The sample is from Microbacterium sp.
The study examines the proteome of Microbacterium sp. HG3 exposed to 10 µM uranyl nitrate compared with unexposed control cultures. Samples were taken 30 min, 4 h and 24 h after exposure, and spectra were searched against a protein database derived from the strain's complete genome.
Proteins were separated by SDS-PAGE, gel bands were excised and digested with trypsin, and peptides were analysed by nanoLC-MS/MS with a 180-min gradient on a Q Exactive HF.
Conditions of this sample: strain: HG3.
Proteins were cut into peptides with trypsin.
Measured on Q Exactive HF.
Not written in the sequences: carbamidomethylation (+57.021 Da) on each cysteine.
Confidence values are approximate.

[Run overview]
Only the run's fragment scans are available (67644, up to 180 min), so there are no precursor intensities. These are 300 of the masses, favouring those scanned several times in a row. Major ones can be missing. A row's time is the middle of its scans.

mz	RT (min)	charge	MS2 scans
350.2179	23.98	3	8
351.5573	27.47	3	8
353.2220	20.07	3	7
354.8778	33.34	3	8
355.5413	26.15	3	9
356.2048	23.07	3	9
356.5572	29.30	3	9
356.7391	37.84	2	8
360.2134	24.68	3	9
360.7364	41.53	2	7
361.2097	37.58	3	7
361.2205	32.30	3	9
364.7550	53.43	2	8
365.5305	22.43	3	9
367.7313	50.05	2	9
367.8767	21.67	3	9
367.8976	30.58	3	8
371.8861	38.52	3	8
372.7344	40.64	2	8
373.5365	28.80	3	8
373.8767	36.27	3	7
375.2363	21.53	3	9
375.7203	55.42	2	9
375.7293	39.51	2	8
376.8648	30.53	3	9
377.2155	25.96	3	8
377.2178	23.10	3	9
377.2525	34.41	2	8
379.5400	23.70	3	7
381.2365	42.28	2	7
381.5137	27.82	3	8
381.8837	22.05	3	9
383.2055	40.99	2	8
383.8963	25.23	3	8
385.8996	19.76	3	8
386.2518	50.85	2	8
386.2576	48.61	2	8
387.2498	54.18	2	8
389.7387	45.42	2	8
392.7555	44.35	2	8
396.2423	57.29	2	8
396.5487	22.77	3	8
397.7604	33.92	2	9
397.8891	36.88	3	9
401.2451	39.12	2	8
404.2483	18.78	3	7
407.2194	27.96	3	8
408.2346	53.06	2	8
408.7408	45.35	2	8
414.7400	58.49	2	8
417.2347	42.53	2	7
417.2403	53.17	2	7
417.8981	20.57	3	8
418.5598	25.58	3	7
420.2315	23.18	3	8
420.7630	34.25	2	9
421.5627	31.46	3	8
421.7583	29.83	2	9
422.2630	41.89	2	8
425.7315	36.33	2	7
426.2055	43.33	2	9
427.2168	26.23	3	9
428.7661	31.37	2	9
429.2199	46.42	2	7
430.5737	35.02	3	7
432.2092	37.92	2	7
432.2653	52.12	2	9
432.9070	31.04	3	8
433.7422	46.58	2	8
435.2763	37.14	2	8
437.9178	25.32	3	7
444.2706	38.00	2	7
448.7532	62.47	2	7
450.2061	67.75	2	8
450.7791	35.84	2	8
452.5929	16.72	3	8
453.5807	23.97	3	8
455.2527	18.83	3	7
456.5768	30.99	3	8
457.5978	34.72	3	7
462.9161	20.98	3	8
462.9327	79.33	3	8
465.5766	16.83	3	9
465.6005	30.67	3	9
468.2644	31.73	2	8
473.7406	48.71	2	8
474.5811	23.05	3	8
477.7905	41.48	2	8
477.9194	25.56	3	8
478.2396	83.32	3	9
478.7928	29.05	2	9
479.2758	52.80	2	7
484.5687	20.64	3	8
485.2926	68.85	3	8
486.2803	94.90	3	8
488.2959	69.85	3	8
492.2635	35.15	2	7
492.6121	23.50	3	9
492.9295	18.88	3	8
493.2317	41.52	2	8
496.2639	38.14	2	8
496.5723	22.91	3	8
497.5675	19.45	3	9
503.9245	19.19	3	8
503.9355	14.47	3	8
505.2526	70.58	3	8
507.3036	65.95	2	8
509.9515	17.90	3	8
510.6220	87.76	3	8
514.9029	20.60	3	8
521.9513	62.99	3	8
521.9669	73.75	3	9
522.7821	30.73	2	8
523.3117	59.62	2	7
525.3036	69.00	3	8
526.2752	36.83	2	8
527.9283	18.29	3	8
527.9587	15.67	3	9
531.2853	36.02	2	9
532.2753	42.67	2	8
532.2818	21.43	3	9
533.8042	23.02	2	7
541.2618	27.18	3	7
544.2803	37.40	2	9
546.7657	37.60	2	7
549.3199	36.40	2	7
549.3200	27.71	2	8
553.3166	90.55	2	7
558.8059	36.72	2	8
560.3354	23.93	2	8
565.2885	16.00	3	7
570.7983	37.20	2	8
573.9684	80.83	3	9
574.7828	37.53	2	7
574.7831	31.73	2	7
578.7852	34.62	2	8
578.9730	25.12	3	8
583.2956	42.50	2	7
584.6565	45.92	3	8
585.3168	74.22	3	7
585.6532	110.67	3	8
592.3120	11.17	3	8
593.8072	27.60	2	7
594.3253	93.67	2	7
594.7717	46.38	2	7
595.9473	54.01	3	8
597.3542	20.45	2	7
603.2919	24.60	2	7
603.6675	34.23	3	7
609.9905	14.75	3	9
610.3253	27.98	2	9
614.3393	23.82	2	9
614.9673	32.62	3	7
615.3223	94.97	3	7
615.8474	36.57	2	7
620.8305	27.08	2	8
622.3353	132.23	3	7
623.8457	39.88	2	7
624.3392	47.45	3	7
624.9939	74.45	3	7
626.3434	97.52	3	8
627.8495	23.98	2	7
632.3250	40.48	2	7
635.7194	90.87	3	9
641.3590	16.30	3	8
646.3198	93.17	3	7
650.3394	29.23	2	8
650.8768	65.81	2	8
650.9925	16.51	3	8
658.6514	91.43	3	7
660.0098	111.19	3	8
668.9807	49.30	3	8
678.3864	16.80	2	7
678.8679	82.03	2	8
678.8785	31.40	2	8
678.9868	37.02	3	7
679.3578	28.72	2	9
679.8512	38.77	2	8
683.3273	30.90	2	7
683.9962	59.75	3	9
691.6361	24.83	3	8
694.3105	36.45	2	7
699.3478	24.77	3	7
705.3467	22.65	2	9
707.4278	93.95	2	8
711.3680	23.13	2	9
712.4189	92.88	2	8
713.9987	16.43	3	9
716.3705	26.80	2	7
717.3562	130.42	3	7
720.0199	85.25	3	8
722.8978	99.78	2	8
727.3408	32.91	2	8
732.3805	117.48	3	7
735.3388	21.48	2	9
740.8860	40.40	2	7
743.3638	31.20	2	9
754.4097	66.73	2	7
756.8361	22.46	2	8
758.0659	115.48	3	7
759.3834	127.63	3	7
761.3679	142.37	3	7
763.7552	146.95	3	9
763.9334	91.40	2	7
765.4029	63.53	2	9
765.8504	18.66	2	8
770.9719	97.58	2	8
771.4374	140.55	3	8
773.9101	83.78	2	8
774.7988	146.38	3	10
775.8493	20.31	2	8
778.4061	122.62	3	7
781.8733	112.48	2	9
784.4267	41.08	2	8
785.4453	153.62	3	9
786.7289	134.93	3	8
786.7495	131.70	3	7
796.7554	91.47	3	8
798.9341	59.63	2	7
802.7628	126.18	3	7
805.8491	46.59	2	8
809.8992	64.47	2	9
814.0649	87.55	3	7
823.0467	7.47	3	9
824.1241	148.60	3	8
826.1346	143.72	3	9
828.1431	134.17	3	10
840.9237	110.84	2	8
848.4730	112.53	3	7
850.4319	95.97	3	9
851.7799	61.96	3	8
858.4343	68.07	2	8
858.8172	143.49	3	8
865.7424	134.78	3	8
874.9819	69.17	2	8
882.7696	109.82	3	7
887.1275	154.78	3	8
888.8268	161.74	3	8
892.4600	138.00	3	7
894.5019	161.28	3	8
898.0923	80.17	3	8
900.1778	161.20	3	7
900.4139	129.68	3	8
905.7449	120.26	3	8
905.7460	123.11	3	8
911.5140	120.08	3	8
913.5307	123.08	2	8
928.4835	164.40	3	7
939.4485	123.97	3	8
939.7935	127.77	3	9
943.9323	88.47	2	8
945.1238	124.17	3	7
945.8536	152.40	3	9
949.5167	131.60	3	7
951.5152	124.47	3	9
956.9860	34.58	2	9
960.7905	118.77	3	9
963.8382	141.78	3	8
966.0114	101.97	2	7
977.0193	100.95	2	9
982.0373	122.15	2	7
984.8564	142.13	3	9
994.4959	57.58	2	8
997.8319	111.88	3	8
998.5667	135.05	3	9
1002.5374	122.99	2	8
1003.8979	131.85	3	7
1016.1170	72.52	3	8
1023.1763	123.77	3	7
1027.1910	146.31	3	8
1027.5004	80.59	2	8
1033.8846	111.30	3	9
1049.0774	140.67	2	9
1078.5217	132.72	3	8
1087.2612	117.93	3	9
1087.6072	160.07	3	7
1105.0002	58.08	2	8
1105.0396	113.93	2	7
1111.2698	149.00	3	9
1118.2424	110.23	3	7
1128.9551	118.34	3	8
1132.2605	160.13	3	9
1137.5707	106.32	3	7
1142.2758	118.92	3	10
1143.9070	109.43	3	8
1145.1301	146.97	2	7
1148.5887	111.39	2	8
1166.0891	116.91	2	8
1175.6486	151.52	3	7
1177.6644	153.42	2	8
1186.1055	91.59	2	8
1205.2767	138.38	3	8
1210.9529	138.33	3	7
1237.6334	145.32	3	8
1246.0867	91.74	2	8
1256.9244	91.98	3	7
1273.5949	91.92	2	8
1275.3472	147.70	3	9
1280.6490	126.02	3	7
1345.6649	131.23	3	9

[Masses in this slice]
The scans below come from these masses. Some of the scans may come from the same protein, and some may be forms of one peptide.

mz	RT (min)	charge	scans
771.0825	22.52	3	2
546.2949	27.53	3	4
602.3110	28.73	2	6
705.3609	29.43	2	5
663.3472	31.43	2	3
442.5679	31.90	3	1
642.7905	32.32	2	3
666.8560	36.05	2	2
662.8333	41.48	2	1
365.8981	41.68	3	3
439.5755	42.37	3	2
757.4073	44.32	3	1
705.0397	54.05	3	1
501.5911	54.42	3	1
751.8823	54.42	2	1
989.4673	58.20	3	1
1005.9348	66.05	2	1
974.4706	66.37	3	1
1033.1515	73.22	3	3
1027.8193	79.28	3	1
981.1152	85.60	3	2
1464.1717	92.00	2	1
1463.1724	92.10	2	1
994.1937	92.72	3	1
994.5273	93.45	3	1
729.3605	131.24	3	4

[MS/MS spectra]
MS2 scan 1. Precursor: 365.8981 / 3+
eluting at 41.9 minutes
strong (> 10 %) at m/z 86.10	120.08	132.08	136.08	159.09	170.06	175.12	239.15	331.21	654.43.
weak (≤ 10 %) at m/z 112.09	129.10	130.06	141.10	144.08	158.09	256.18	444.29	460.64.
Likeliest peptide: WVRPLLGVR 99%
Peak labels: 86.10 -> imm. L/I, 112.09 -> imm. R-NH3, 158.09 -> y1-NH3, 159.09 -> imm. W, 175.12 -> y1, 256.18 -> y2-H2O, 331.21 -> y3, 444.29 -> y4, 654.43 -> y6

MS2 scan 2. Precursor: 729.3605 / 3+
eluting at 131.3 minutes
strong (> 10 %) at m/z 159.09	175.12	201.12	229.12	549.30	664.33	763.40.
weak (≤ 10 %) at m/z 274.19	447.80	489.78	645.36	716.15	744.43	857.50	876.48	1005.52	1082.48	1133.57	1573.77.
Likeliest peptide: DIWPTPDEVQEIVDSSISR 99%
Peak labels: 159.09 -> imm. W, 175.12 -> y1, 201.12 -> a2, 229.12 -> b2, 549.30 -> y5, 664.33 -> y6, 763.40 -> y7, 876.48 -> y8, 1005.52 -> y9, 1133.57 -> y10, 1573.77 -> y14

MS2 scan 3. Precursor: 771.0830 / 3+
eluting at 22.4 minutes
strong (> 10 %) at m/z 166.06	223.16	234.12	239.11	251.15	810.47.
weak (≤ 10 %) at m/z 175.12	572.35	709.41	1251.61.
Likeliest peptide: LHTVTLREDGELHTHQGVLR 90%
Peak labels: 175.12 -> y1, 223.16 -> a2, 239.11 -> internal HT, 251.15 -> b2, 572.35 -> y5, 709.41 -> y6, 810.47 -> y7, 1251.61 -> b11

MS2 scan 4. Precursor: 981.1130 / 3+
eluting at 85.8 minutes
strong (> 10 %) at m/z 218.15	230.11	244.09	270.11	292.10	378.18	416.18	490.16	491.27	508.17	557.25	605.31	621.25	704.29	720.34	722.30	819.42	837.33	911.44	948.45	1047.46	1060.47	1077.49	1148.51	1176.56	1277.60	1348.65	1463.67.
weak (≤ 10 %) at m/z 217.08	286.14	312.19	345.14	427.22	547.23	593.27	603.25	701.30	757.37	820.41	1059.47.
Likeliest peptide: SESGM[+15.9949]ITDPITTTQDATVEEVDNLCAK 99%
Peak labels: 217.08 -> b2, 218.15 -> y2, 230.11 -> internal TQ, 244.09 -> internal QD, 292.10 -> internal SGM[+15.9949], 312.19 -> internal PIT, 345.14 -> internal TQD, 378.18 -> y3, 416.18 -> internal TQDA, 427.22 -> internal ITDP, 490.16 -> b5-H2O, 491.27 -> y4, 508.17 -> b5, 557.25 -> b6-CH4SO, 603.25 -> b6-H2O, 605.31 -> y5, 621.25 -> b6, 704.29 -> b7-H2O, 720.34 -> y6, 722.30 -> b7, 837.33 -> b8, 948.45 -> y8, 1047.46 -> b10, 1059.47 -> y9-H2O, 1060.47 -> y9-NH3, 1077.49 -> y9, 1148.51 -> b11, 1176.56 -> y10, 1277.60 -> y11, 1348.65 -> y12, 1463.67 -> y13

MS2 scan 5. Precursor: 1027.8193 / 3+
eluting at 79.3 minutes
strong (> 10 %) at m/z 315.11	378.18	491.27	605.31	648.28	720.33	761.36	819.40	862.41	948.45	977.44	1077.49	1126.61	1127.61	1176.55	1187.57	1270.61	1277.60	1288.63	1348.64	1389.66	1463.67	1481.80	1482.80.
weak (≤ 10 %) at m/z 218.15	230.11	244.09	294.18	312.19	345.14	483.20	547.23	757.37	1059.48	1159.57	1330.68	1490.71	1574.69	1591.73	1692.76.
Compared with scan 4, this peptide measures about 140.12 Da heavier. The peaks in common include that scan's y5, y6, y8, y9, y10, y11, y12 and y13. Shifted by that mass: that scan's b5 to 648.28 (b6 here), b6 to 761.36 (b7 here), b7 to 862.41 (b8 here), b8 to 977.44 (b9 here), b10 to 1187.57 (b11 here).
Likeliest peptide: RSESGMITDPITTTQDATVEEVDNLCAK 99%
Peak labels: 218.15 -> y2, 230.11 -> internal TQ, 244.09 -> internal QD, 294.18 -> internal PIT-H2O, 312.19 -> internal PIT, 345.14 -> internal TQD, 378.18 -> y3, 491.27 -> y4, 605.31 -> y5, 648.28 -> b6, 720.33 -> y6, 761.36 -> b7, 819.40 -> y7, 862.41 -> b8, 948.45 -> y8, 977.44 -> b9, 1059.48 -> y9-H2O, 1077.49 -> y9, 1159.57 -> a11, 1176.55 -> y10, 1187.57 -> b11, 1270.61 -> b12-H2O, 1277.60 -> y11, 1288.63 -> b12, 1348.64 -> y12, 1389.66 -> b13, 1463.67 -> y13, 1490.71 -> b14, 1574.69 -> y14-NH3, 1591.73 -> y14, 1692.76 -> y15

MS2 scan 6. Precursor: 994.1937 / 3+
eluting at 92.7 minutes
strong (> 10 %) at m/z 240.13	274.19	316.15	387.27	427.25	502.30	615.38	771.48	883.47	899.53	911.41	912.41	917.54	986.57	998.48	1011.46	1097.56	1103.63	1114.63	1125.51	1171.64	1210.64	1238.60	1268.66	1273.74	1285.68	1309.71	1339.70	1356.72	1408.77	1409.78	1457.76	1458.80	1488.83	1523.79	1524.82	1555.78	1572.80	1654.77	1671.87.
Likeliest peptide: AEALRDAGVDVLVVDTANGQSQGVIDLVR 99%
Peak labels: 274.19 -> y2, 316.15 -> internal VDT, 387.27 -> y3, 427.25 -> internal VDVL, 502.30 -> y4, 615.38 -> y5, 771.48 -> y7, 883.47 -> b9, 899.53 -> y8, 986.57 -> y9, 998.48 -> b10, 1097.56 -> b11, 1114.63 -> y10, 1171.64 -> y11, 1210.64 -> b12, 1268.66 -> y12-NH3, 1285.68 -> y12, 1309.71 -> b13, 1339.70 -> y13-NH3, 1356.72 -> y13, 1408.77 -> b14, 1409.78 -> b14 isotope, 1457.76 -> y14, 1523.79 -> b15, 1555.78 -> y15-NH3, 1572.80 -> y15, 1671.87 -> y16

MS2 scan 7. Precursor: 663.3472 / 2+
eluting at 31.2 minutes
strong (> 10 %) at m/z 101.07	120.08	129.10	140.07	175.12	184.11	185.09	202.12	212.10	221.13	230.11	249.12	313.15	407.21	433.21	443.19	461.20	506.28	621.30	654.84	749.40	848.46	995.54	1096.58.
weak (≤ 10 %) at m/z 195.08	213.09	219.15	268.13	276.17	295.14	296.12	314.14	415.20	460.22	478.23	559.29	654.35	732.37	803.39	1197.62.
Likeliest peptide: QTTFVKDVMTR 99%
Peak labels: 101.07 -> a1, 120.08 -> imm. F, 175.12 -> y1, 202.12 -> a2, 212.10 -> b2-H2O, 213.09 -> b2-NH3, 221.13 -> internal TF-CO, 230.11 -> b2, 249.12 -> internal TF, 276.17 -> y2, 313.15 -> b3-H2O, 314.14 -> b3-NH3, 407.21 -> y3, 460.22 -> b4-H2O, 461.20 -> b4-NH3, 478.23 -> b4, 506.28 -> y4, 559.29 -> b5-H2O, 621.30 -> y5, 654.35 -> p-H2O++, 654.84 -> p-NH3++, 732.37 -> y6-NH3, 749.40 -> y6, 803.39 -> b7-NH3, 848.46 -> y7, 995.54 -> y8, 1096.58 -> y9, 1197.62 -> y10

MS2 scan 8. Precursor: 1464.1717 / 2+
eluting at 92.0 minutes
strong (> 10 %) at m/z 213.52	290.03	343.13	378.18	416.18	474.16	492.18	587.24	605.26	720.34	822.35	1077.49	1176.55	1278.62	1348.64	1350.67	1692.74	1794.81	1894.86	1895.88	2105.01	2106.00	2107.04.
Likeliest peptide: SESGMITDPITTTQ[+0.9840]DATVEEVDNLCAK at M+1 65%; alternatively SESGMITDPITTTQDATVEEVDNLCAK at M+2 20%
A deamidated peptide is hard to tell from a heavier isotope of the unmodified one.
Peak labels for the leading candidate: 343.13 -> b4-H2O, 378.18 -> y3, 474.16 -> b5-H2O, 492.18 -> b5, 605.26 -> b6, 720.34 -> y6, 1077.49 -> y9, 1176.55 -> y10, 1348.64 -> y12, 1794.81 -> y16, 2106.00 -> y19

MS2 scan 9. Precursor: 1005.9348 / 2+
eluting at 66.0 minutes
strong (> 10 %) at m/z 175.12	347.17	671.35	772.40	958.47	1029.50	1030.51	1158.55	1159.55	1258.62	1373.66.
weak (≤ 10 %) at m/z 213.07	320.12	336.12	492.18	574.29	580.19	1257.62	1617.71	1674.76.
Likeliest peptide: SSYGDEDVEAWTPGAVGDR 99%
Peak labels: 175.12 -> y1, 320.12 -> b3-H2O, 336.12 -> internal YGD, 347.17 -> y3, 492.18 -> b5-H2O, 574.29 -> y6, 671.35 -> y7, 772.40 -> y8, 958.47 -> y9, 1158.55 -> y11, 1257.62 -> y12

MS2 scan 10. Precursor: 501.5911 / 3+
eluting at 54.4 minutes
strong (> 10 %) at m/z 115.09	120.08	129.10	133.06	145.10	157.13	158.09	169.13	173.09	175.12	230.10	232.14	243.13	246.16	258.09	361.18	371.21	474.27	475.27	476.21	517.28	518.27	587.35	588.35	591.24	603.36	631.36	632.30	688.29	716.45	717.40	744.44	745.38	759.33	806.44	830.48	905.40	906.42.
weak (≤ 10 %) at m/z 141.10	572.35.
Likeliest peptide: RVDFLIAPDDDAR 99%
Peak labels: 120.08 -> imm. F, 158.09 -> y1-NH3, 175.12 -> y1, 230.10 -> y4-NH3++, 246.16 -> y2, 361.18 -> y3, 371.21 -> b3, 476.21 -> y4, 518.27 -> b4, 591.24 -> y5, 603.36 -> a5, 631.36 -> b5, 688.29 -> y6, 744.44 -> b6, 759.33 -> y7

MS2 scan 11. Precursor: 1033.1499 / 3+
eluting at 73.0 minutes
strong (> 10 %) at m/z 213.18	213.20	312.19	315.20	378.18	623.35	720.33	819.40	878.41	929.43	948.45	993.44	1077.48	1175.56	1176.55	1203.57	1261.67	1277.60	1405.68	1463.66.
Against scan 5, the neutral mass is about 15.99 Da heavier. Recurring here: scan 5's y3, y6, y7, y8, y9, y10, y11 and y13. Moved by the same mass: that scan's b8 to 878.41, b9 to 993.44, b11 to 1203.57, b13 to 1405.68.
Likeliest peptide: RSESGM[+15.9949]ITDPITTTQDATVEEVDNLCAK 90%
Peak labels: 312.19 -> internal PIT, 378.18 -> y3, 720.33 -> y6, 819.40 -> y7, 878.41 -> b8, 929.43 -> b9-CH4SO, 948.45 -> y8, 993.44 -> b9, 1077.48 -> y9, 1176.55 -> y10, 1203.57 -> b11, 1277.60 -> y11, 1405.68 -> b13, 1463.66 -> y13

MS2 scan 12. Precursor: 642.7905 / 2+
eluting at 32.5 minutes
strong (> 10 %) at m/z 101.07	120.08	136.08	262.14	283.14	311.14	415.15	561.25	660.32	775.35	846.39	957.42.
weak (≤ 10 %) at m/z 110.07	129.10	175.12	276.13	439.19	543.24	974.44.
Likeliest peptide: YFQADVPSDDK 99%
Peak labels: 101.07 -> imm. Q, 120.08 -> imm. F, 129.10 -> y1-H2O, 136.08 -> imm. Y, 262.14 -> y2, 276.13 -> internal FQ, 283.14 -> a2, 311.14 -> b2, 415.15 -> internal PSDD, 439.19 -> b3, 543.24 -> y5-H2O, 561.25 -> y5, 660.32 -> y6, 775.35 -> y7, 846.39 -> y8, 957.42 -> y9-NH3, 974.44 -> y9

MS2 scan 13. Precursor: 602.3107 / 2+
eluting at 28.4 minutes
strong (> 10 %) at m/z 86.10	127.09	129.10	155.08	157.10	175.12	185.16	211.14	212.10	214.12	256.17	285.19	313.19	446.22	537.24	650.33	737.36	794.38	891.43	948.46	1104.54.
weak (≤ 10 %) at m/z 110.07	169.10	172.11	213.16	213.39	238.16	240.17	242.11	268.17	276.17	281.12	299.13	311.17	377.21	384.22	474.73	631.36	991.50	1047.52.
Likeliest peptide: VGVGPGSICTTR 99%
Peak labels: 86.10 -> imm. L/I, 127.09 -> internal GP-CO, 129.10 -> a2, 155.08 -> internal GP, 157.10 -> b2, 175.12 -> y1, 212.10 -> internal GPG, 214.12 -> internal GVG, 238.16 -> b3-H2O, 242.11 -> internal PGS, 256.17 -> b3, 276.17 -> y2, 285.19 -> a4, 299.13 -> internal GPGS, 311.17 -> internal GVGP, 313.19 -> b4, 377.21 -> y3, 446.22 -> y8++, 474.73 -> y9++, 537.24 -> y4, 650.33 -> y5, 737.36 -> y6, 794.38 -> y7, 891.43 -> y8, 948.46 -> y9, 1047.52 -> y10, 1104.54 -> y11

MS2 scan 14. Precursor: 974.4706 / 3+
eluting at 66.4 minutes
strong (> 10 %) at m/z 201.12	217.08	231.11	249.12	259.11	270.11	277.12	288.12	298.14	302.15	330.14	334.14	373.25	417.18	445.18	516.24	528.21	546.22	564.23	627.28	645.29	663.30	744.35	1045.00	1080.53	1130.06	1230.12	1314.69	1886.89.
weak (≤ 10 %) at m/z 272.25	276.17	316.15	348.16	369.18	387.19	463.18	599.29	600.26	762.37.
Likeliest peptide: EFADTVVAPQAYEADRTHTLSMDVVR 90%
Peak labels: 201.12 -> internal TV, 217.08 -> internal DT, 249.12 -> a2, 259.11 -> b2-H2O, 270.11 -> internal ADT-H2O, 277.12 -> b2, 288.12 -> internal ADT, 298.14 -> internal DTV-H2O, 316.15 -> internal DTV, 330.14 -> b3-H2O, 334.14 -> internal FAD, 348.16 -> b3, 373.25 -> y3, 387.19 -> internal ADTV, 463.18 -> b4, 546.22 -> b5-H2O, 564.23 -> b5, 645.29 -> b6-H2O, 663.30 -> b6, 744.35 -> b7-H2O, 762.37 -> b7, 1045.00 -> y18++, 1080.53 -> y19++, 1130.06 -> y20++, 1230.12 -> y22++, 1314.69 -> y11

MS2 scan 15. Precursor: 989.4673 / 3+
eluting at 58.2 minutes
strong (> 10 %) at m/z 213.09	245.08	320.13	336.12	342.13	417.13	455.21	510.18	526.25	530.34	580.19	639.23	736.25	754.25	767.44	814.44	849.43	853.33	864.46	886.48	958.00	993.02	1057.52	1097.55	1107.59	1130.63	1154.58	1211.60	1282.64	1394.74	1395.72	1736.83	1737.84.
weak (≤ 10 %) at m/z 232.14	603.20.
Likeliest peptide: SSYGDEDVEAWTPGAVGDREISDKNLR 90%
Peak labels: 320.13 -> b3-H2O, 336.12 -> internal YGD, 417.13 -> internal GDED, 510.18 -> b5, 530.34 -> y4, 639.23 -> b6, 736.25 -> b7-H2O, 754.25 -> b7, 853.33 -> b8, 864.46 -> y16++, 993.02 -> y18++, 1057.52 -> y19++, 1130.63 -> y9

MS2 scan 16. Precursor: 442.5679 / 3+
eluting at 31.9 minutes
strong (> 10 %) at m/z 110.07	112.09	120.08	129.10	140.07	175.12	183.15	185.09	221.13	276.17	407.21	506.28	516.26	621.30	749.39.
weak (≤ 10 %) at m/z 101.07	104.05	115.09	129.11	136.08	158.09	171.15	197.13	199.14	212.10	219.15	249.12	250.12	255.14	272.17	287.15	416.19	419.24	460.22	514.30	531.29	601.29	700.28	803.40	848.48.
The same neutral mass as scan 7, at another charge. Shared peaks include that scan's y1, y2, y3, y4, y5, y6 and y7.
Likeliest peptide: QTTFVKDVMTR 99%
Peak labels: 101.07 -> a1, 104.05 -> imm. M, 112.09 -> imm. R-NH3, 120.08 -> imm. F, 129.11 -> imm. R, 158.09 -> y1-NH3, 175.12 -> y1, 212.10 -> b2-H2O, 221.13 -> internal TF-CO, 249.12 -> internal TF, 276.17 -> y2, 407.21 -> y3, 460.22 -> b4-H2O, 506.28 -> y4, 621.30 -> y5, 749.39 -> y6, 803.40 -> b7-NH3, 848.48 -> y7

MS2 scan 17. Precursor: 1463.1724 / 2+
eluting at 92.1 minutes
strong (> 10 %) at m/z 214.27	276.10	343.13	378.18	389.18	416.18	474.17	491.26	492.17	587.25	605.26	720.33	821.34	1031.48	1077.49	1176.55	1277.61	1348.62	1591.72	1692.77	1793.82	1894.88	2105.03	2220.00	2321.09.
Relative to scan 4, this peptide measures about 15.99 Da lighter. Shared peaks include scan 4's y3, y4, y6, y9, y10 and y11. Shifted by that mass: scan 4's b6 to 605.26, b8 to 821.34, b10 to 1031.48.
Likeliest peptide: SESGMITDPITTTQDATVEEVDNLCAK 99%
Peak labels: 276.10 -> internal SGM, 343.13 -> b4-H2O, 378.18 -> y3, 389.18 -> internal SGMI, 416.18 -> internal TQDA, 474.17 -> b5-H2O, 491.26 -> y4, 492.17 -> b5, 587.25 -> b6-H2O, 605.26 -> b6, 720.33 -> y6, 821.34 -> b8, 1031.48 -> b10, 1077.49 -> y9, 1176.55 -> y10, 1277.61 -> y11, 1348.62 -> y12, 1591.72 -> y14, 1692.77 -> y15, 1793.82 -> y16, 1894.88 -> y17, 2105.03 -> y19, 2220.00 -> y20, 2321.09 -> y21

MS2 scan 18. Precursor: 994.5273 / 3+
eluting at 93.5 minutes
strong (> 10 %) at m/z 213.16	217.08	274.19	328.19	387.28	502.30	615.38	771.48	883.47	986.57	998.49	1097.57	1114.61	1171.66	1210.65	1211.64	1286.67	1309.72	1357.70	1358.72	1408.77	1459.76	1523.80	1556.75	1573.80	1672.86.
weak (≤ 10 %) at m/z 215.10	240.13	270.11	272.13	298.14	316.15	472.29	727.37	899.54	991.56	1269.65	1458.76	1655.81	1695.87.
Relative to scan 6, this peptide measures about 1.00 Da heavier. The peaks in common include that scan's y3, y4, y5, y7, y8, y9, y10 and y11. Moved by the same mass: that scan's y12 to 1286.67, y13 to 1357.70, y14 to 1458.76, y15 to 1573.80, y16 to 1672.86.
Likeliest peptide: AEALRDAGVDVLVVDTAN[+0.9840]GQSQGVIDLVR 99%
Peak labels: 213.16 -> internal VL, 215.10 -> internal VD, 217.08 -> internal DT, 272.13 -> b3, 274.19 -> y2, 298.14 -> internal VDT-H2O, 316.15 -> internal VDT, 328.19 -> internal DVL, 387.28 -> y3, 502.30 -> y4, 615.38 -> y5, 727.37 -> b7, 771.48 -> y7, 883.47 -> b9, 899.54 -> y8, 986.57 -> y9, 998.49 -> b10, 1097.57 -> b11, 1114.61 -> y10, 1171.66 -> y11, 1210.65 -> b12, 1269.65 -> y12-NH3, 1286.67 -> y12, 1309.72 -> b13, 1357.70 -> y13, 1408.77 -> b14, 1458.76 -> y14, 1459.76 -> y14 isotope, 1523.80 -> b15, 1556.75 -> y15-NH3, 1573.80 -> y15, 1655.81 -> y16-NH3, 1672.86 -> y16, 1695.87 -> b17

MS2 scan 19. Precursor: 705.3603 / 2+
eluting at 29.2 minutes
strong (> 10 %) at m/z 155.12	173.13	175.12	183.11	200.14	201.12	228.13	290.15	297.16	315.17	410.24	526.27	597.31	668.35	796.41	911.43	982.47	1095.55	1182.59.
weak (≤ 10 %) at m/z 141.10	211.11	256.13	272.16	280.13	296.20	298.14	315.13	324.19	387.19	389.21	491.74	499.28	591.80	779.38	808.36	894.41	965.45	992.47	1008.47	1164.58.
Likeliest peptide: NLSIADQAAHVDR 99%
Peak labels: 173.13 -> internal LS-CO, 175.12 -> y1, 183.11 -> internal LS-H2O, 200.14 -> a2, 201.12 -> internal LS, 211.11 -> b2-NH3, 228.13 -> b2, 272.16 -> internal SIA, 290.15 -> y2, 297.16 -> b3-H2O, 298.14 -> b3-NH3, 315.13 -> internal ADQ, 315.17 -> b3, 387.19 -> internal SIAD, 389.21 -> y3, 410.24 -> b4-H2O, 491.74 -> y9++, 499.28 -> b5, 526.27 -> y4, 591.80 -> y11++, 597.31 -> y5, 668.35 -> y6, 779.38 -> y7-NH3, 796.41 -> y7, 894.41 -> y8-NH3, 911.43 -> y8, 965.45 -> y9-NH3, 982.47 -> y9, 1095.55 -> y10, 1164.58 -> y11-H2O, 1182.59 -> y11

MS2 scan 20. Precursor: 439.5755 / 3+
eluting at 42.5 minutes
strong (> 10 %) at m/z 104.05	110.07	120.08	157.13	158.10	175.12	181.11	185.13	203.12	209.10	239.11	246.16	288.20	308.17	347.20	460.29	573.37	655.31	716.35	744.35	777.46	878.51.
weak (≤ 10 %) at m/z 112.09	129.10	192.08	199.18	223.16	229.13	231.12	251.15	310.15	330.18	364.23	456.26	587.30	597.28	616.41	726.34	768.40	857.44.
Likeliest peptide: MVAHTGFLLTAR 95%; alternatively MVAHTGFLITAR 5%
Leucine and isoleucine cannot be told apart here.
Peak labels for the leading candidate: 104.05 -> imm. M, 110.07 -> imm. H, 112.09 -> imm. R-NH3, 120.08 -> imm. F, 175.12 -> y1, 181.11 -> internal AH-CO, 203.12 -> a2, 209.10 -> internal AH, 229.13 -> y2-NH3, 231.12 -> b2, 239.11 -> internal HT, 246.16 -> y2, 308.17 -> internal VAH, 310.15 -> internal AHT, 330.18 -> y3-NH3, 347.20 -> y3, 460.29 -> y4, 573.37 -> y5, 597.28 -> b6, 716.35 -> a7, 726.34 -> b7-H2O, 744.35 -> b7, 777.46 -> y7, 857.44 -> b8, 878.51 -> y8

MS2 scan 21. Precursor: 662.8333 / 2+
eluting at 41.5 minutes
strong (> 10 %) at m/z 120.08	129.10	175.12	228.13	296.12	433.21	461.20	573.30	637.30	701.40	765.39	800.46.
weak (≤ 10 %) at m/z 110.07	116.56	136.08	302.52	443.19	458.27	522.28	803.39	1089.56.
Likeliest peptide: [-17.0265]-QTTFVKDVM[+15.9949]TR 99%
Peak labels: 120.08 -> imm. F, 175.12 -> y1, 296.12 -> b3-H2O, 433.21 -> a4, 443.19 -> b4-H2O, 461.20 -> b4, 522.28 -> y4, 573.30 -> y5-CH4SO, 637.30 -> y5, 701.40 -> y6-CH4SO, 765.39 -> y6, 800.46 -> y7-CH4SO, 803.39 -> b7

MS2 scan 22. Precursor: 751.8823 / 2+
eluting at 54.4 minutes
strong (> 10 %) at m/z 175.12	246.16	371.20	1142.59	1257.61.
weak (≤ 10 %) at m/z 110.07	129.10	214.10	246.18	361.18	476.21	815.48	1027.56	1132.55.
Same neutral mass as scan 10, in a different charge state and at about the same time. The peaks in common include that scan's b3, y1, y2, y3 and y4.
Likeliest peptide: RVDFLIAPDDDAR 99%
Peak labels: 175.12 -> y1, 246.16 -> y2, 361.18 -> y3, 371.20 -> b3, 476.21 -> y4, 815.48 -> b7, 1027.56 -> b9, 1132.55 -> y10, 1142.59 -> b10, 1257.61 -> b11

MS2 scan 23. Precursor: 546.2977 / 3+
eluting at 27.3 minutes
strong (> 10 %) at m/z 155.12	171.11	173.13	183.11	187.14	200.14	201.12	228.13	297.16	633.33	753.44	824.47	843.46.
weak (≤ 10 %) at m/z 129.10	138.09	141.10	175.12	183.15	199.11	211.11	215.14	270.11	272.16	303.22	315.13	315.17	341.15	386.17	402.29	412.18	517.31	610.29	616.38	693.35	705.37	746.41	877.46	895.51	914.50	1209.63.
Compared with scan 19, this peptide measures about 227.17 Da heavier. Shared peaks include scan 19's b2 and b3. Shifted by that mass: scan 19's y1 to 402.29 (y3 here), y2 to 517.31 (y4 here), y3 to 616.38 (y5 here), y4 to 753.44 (y6 here), y5 to 824.47 (y7 here).
Likeliest peptide: NLSIADQAAHVDRVK 99%
Peak labels: 129.10 -> y1-H2O, 173.13 -> internal LS-CO, 183.11 -> internal LS-H2O, 200.14 -> a2, 201.12 -> internal LS, 211.11 -> b2-NH3, 228.13 -> b2, 272.16 -> internal SIA, 297.16 -> b3-H2O, 315.13 -> internal ADQ, 315.17 -> b3, 386.17 -> internal ADQA, 402.29 -> y3, 517.31 -> y4, 616.38 -> y5, 705.37 -> y13++, 753.44 -> y6, 824.47 -> y7, 895.51 -> y8, 1209.63 -> y11
Further peaks fit a co-eluting peptide: TPPGDAAIAPLSGGEKR, charge 3, m/z 546.29; its peaks: 175.12 -> y1, 199.11 -> b2, 303.22 -> y2, 610.29 -> b7, 633.33 -> y6, 746.41 -> y7, 843.46 -> y8, 914.50 -> y9

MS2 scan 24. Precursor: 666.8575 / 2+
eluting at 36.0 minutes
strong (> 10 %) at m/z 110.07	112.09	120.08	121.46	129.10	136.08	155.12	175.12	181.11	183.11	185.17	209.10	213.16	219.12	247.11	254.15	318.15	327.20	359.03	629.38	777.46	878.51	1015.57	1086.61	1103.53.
Relative to scan 20, the neutral mass is about 16.00 Da heavier. The peaks in common include that scan's y1, y7 and y8. Moved by the same mass: scan 20's b2 to 247.11.
Likeliest peptide: M[+15.9949]VAHTGFLLTAR 85%; alternatively M[+15.9949]VAHTGFLITAR 5%
Leucine and isoleucine cannot be told apart here.
Peak labels for the leading candidate: 110.07 -> imm. H, 112.09 -> imm. R-NH3, 120.08 -> imm. F, 175.12 -> y1, 181.11 -> internal AH-CO, 183.11 -> b2-CH4SO, 209.10 -> internal AH, 219.12 -> a2, 247.11 -> b2, 254.15 -> b3-CH4SO, 318.15 -> b3, 777.46 -> y7, 878.51 -> y8, 1015.57 -> y9, 1086.61 -> y10

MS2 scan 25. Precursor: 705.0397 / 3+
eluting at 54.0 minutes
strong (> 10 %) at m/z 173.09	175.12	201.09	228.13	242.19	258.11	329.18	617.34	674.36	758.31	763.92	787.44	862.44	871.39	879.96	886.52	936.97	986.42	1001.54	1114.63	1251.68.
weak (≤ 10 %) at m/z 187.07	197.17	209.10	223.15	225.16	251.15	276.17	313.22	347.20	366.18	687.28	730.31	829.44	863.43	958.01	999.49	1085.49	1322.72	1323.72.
Likeliest peptide: LKADESFAHIDVIGGNVATR 99%
Peak labels: 173.09 -> internal AT, 175.12 -> y1, 187.07 -> internal AD, 209.10 -> internal AH, 223.15 -> internal HI-CO, 225.16 -> b2-NH3, 228.13 -> internal IGG, 242.19 -> b2, 251.15 -> internal HI, 276.17 -> y2, 313.22 -> b3, 347.20 -> y3, 366.18 -> internal HID, 617.34 -> y6, 674.36 -> y7, 787.44 -> y8, 862.44 -> b8, 886.52 -> y9, 999.49 -> b9, 1001.54 -> y10, 1114.63 -> y11, 1251.68 -> y12, 1322.72 -> y13, 1323.72 -> y13 isotope

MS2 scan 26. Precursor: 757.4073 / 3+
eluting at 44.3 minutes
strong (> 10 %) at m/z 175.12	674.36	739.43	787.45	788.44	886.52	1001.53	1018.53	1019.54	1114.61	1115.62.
Likeliest peptide: RLKADESFAHIDVIGGNVATR at M+1 90%
Peak labels: 175.12 -> y1, 674.36 -> y7, 787.45 -> y8, 886.52 -> y9, 1001.53 -> y10, 1018.53 -> b9, 1019.54 -> b9 isotope, 1114.61 -> y11, 1115.62 -> y11 isotope

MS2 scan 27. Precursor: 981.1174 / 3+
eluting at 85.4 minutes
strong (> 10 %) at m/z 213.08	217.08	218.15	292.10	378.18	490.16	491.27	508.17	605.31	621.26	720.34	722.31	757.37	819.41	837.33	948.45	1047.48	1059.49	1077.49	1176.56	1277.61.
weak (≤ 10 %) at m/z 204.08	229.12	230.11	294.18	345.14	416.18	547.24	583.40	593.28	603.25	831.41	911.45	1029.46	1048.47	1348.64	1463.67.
The same precursor as scan 4 and at about the same time. The peaks in common include that scan's y5, y6, y8, y9, y10, y11, y12 and y13.
Likeliest peptide: SESGM[+15.9949]ITDPITTTQDATVEEVDNLCAK 99%
Peak labels: 217.08 -> b2, 218.15 -> y2, 229.12 -> internal VE, 230.11 -> internal TQ, 292.10 -> internal SGM[+15.9949], 345.14 -> internal TQD, 378.18 -> y3, 490.16 -> b5-H2O, 491.27 -> y4, 508.17 -> b5, 603.25 -> b6-H2O, 605.31 -> y5, 621.26 -> b6, 720.34 -> y6, 722.31 -> b7, 819.41 -> y7, 837.33 -> b8, 948.45 -> y8, 1029.46 -> b10-H2O, 1047.48 -> b10, 1059.49 -> y9-H2O, 1077.49 -> y9, 1176.56 -> y10, 1277.61 -> y11, 1348.64 -> y12, 1463.67 -> y13

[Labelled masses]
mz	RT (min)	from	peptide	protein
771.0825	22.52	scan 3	LHTVTLREDGELHTHQGVLR	tRNA (Adenine-N1)-methyltransferase (A0ACD4BB60)
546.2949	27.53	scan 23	NLSIADQAAHVDRVK	guaB
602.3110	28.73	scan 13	VGVGPGSICTTR	guaB
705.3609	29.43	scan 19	NLSIADQAAHVDR	guaB
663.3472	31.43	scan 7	QTTFVKDVMTR	guaB
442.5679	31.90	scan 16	QTTFVKDVMTR	guaB
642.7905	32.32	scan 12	YFQADVPSDDK	guaB
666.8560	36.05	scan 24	M[+15.9949]VAHTGFLLTAR	tRNA (Adenine-N1)-methyltransferase (A0ACD4BB60)
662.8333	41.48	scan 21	[-17.0265]-QTTFVKDVM[+15.9949]TR	guaB
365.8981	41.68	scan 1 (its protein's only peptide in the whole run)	WVRPLLGVR	tilS (rests on one peptide)
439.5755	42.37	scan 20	MVAHTGFLLTAR	tRNA (Adenine-N1)-methyltransferase (A0ACD4BB60)
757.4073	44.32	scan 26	RLKADESFAHIDVIGGNVATR at M+1	a variant or close relative of guaB
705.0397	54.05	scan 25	LKADESFAHIDVIGGNVATR	a variant or close relative of guaB
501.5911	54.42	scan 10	RVDFLIAPDDDAR	-
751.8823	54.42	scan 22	RVDFLIAPDDDAR	-
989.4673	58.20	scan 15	SSYGDEDVEAWTPGAVGDREISDKNLR	tRNA (Adenine-N1)-methyltransferase (A0ACD4BB60)
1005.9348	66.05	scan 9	SSYGDEDVEAWTPGAVGDR	tRNA (Adenine-N1)-methyltransferase (A0ACD4BB60)
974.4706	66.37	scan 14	EFADTVVAPQAYEADRTHTLSMDVVR	-
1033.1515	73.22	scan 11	RSESGM[+15.9949]ITDPITTTQDATVEEVDNLCAK	guaB
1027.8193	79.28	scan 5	RSESGMITDPITTTQDATVEEVDNLCAK	guaB
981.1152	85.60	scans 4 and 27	SESGM[+15.9949]ITDPITTTQDATVEEVDNLCAK	guaB
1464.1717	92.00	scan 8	SESGMITDPITTTQ[+0.9840]DATVEEVDNLCAK at M+1 (uncertain)	guaB
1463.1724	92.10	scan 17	SESGMITDPITTTQDATVEEVDNLCAK	guaB
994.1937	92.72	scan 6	AEALRDAGVDVLVVDTANGQSQGVIDLVR	guaB
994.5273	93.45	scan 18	AEALRDAGVDVLVVDTAN[+0.9840]GQSQGVIDLVR	guaB
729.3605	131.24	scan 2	DIWPTPDEVQEIVDSSISR	-

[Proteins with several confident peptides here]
- Scans 3, 9, 15, 20 and 24: 4 peptides of tRNA (Adenine-N1)-methyltransferase (NMQ05_09180, A0ACD4BB60, Microbacterium maritypicum). These scans cover residues 28-47, 257-268 and 286-312 of its 339 residues.
- Scans 4, 5, 6, 7, 8, 11, 12, 13, 16, 17, 18, 19, 21, 23, 25, 26 and 27: 10 peptides of IMP dehydrogenase (guaB, A0ACD4B9H0, Microbacterium maritypicum) or of its close relatives.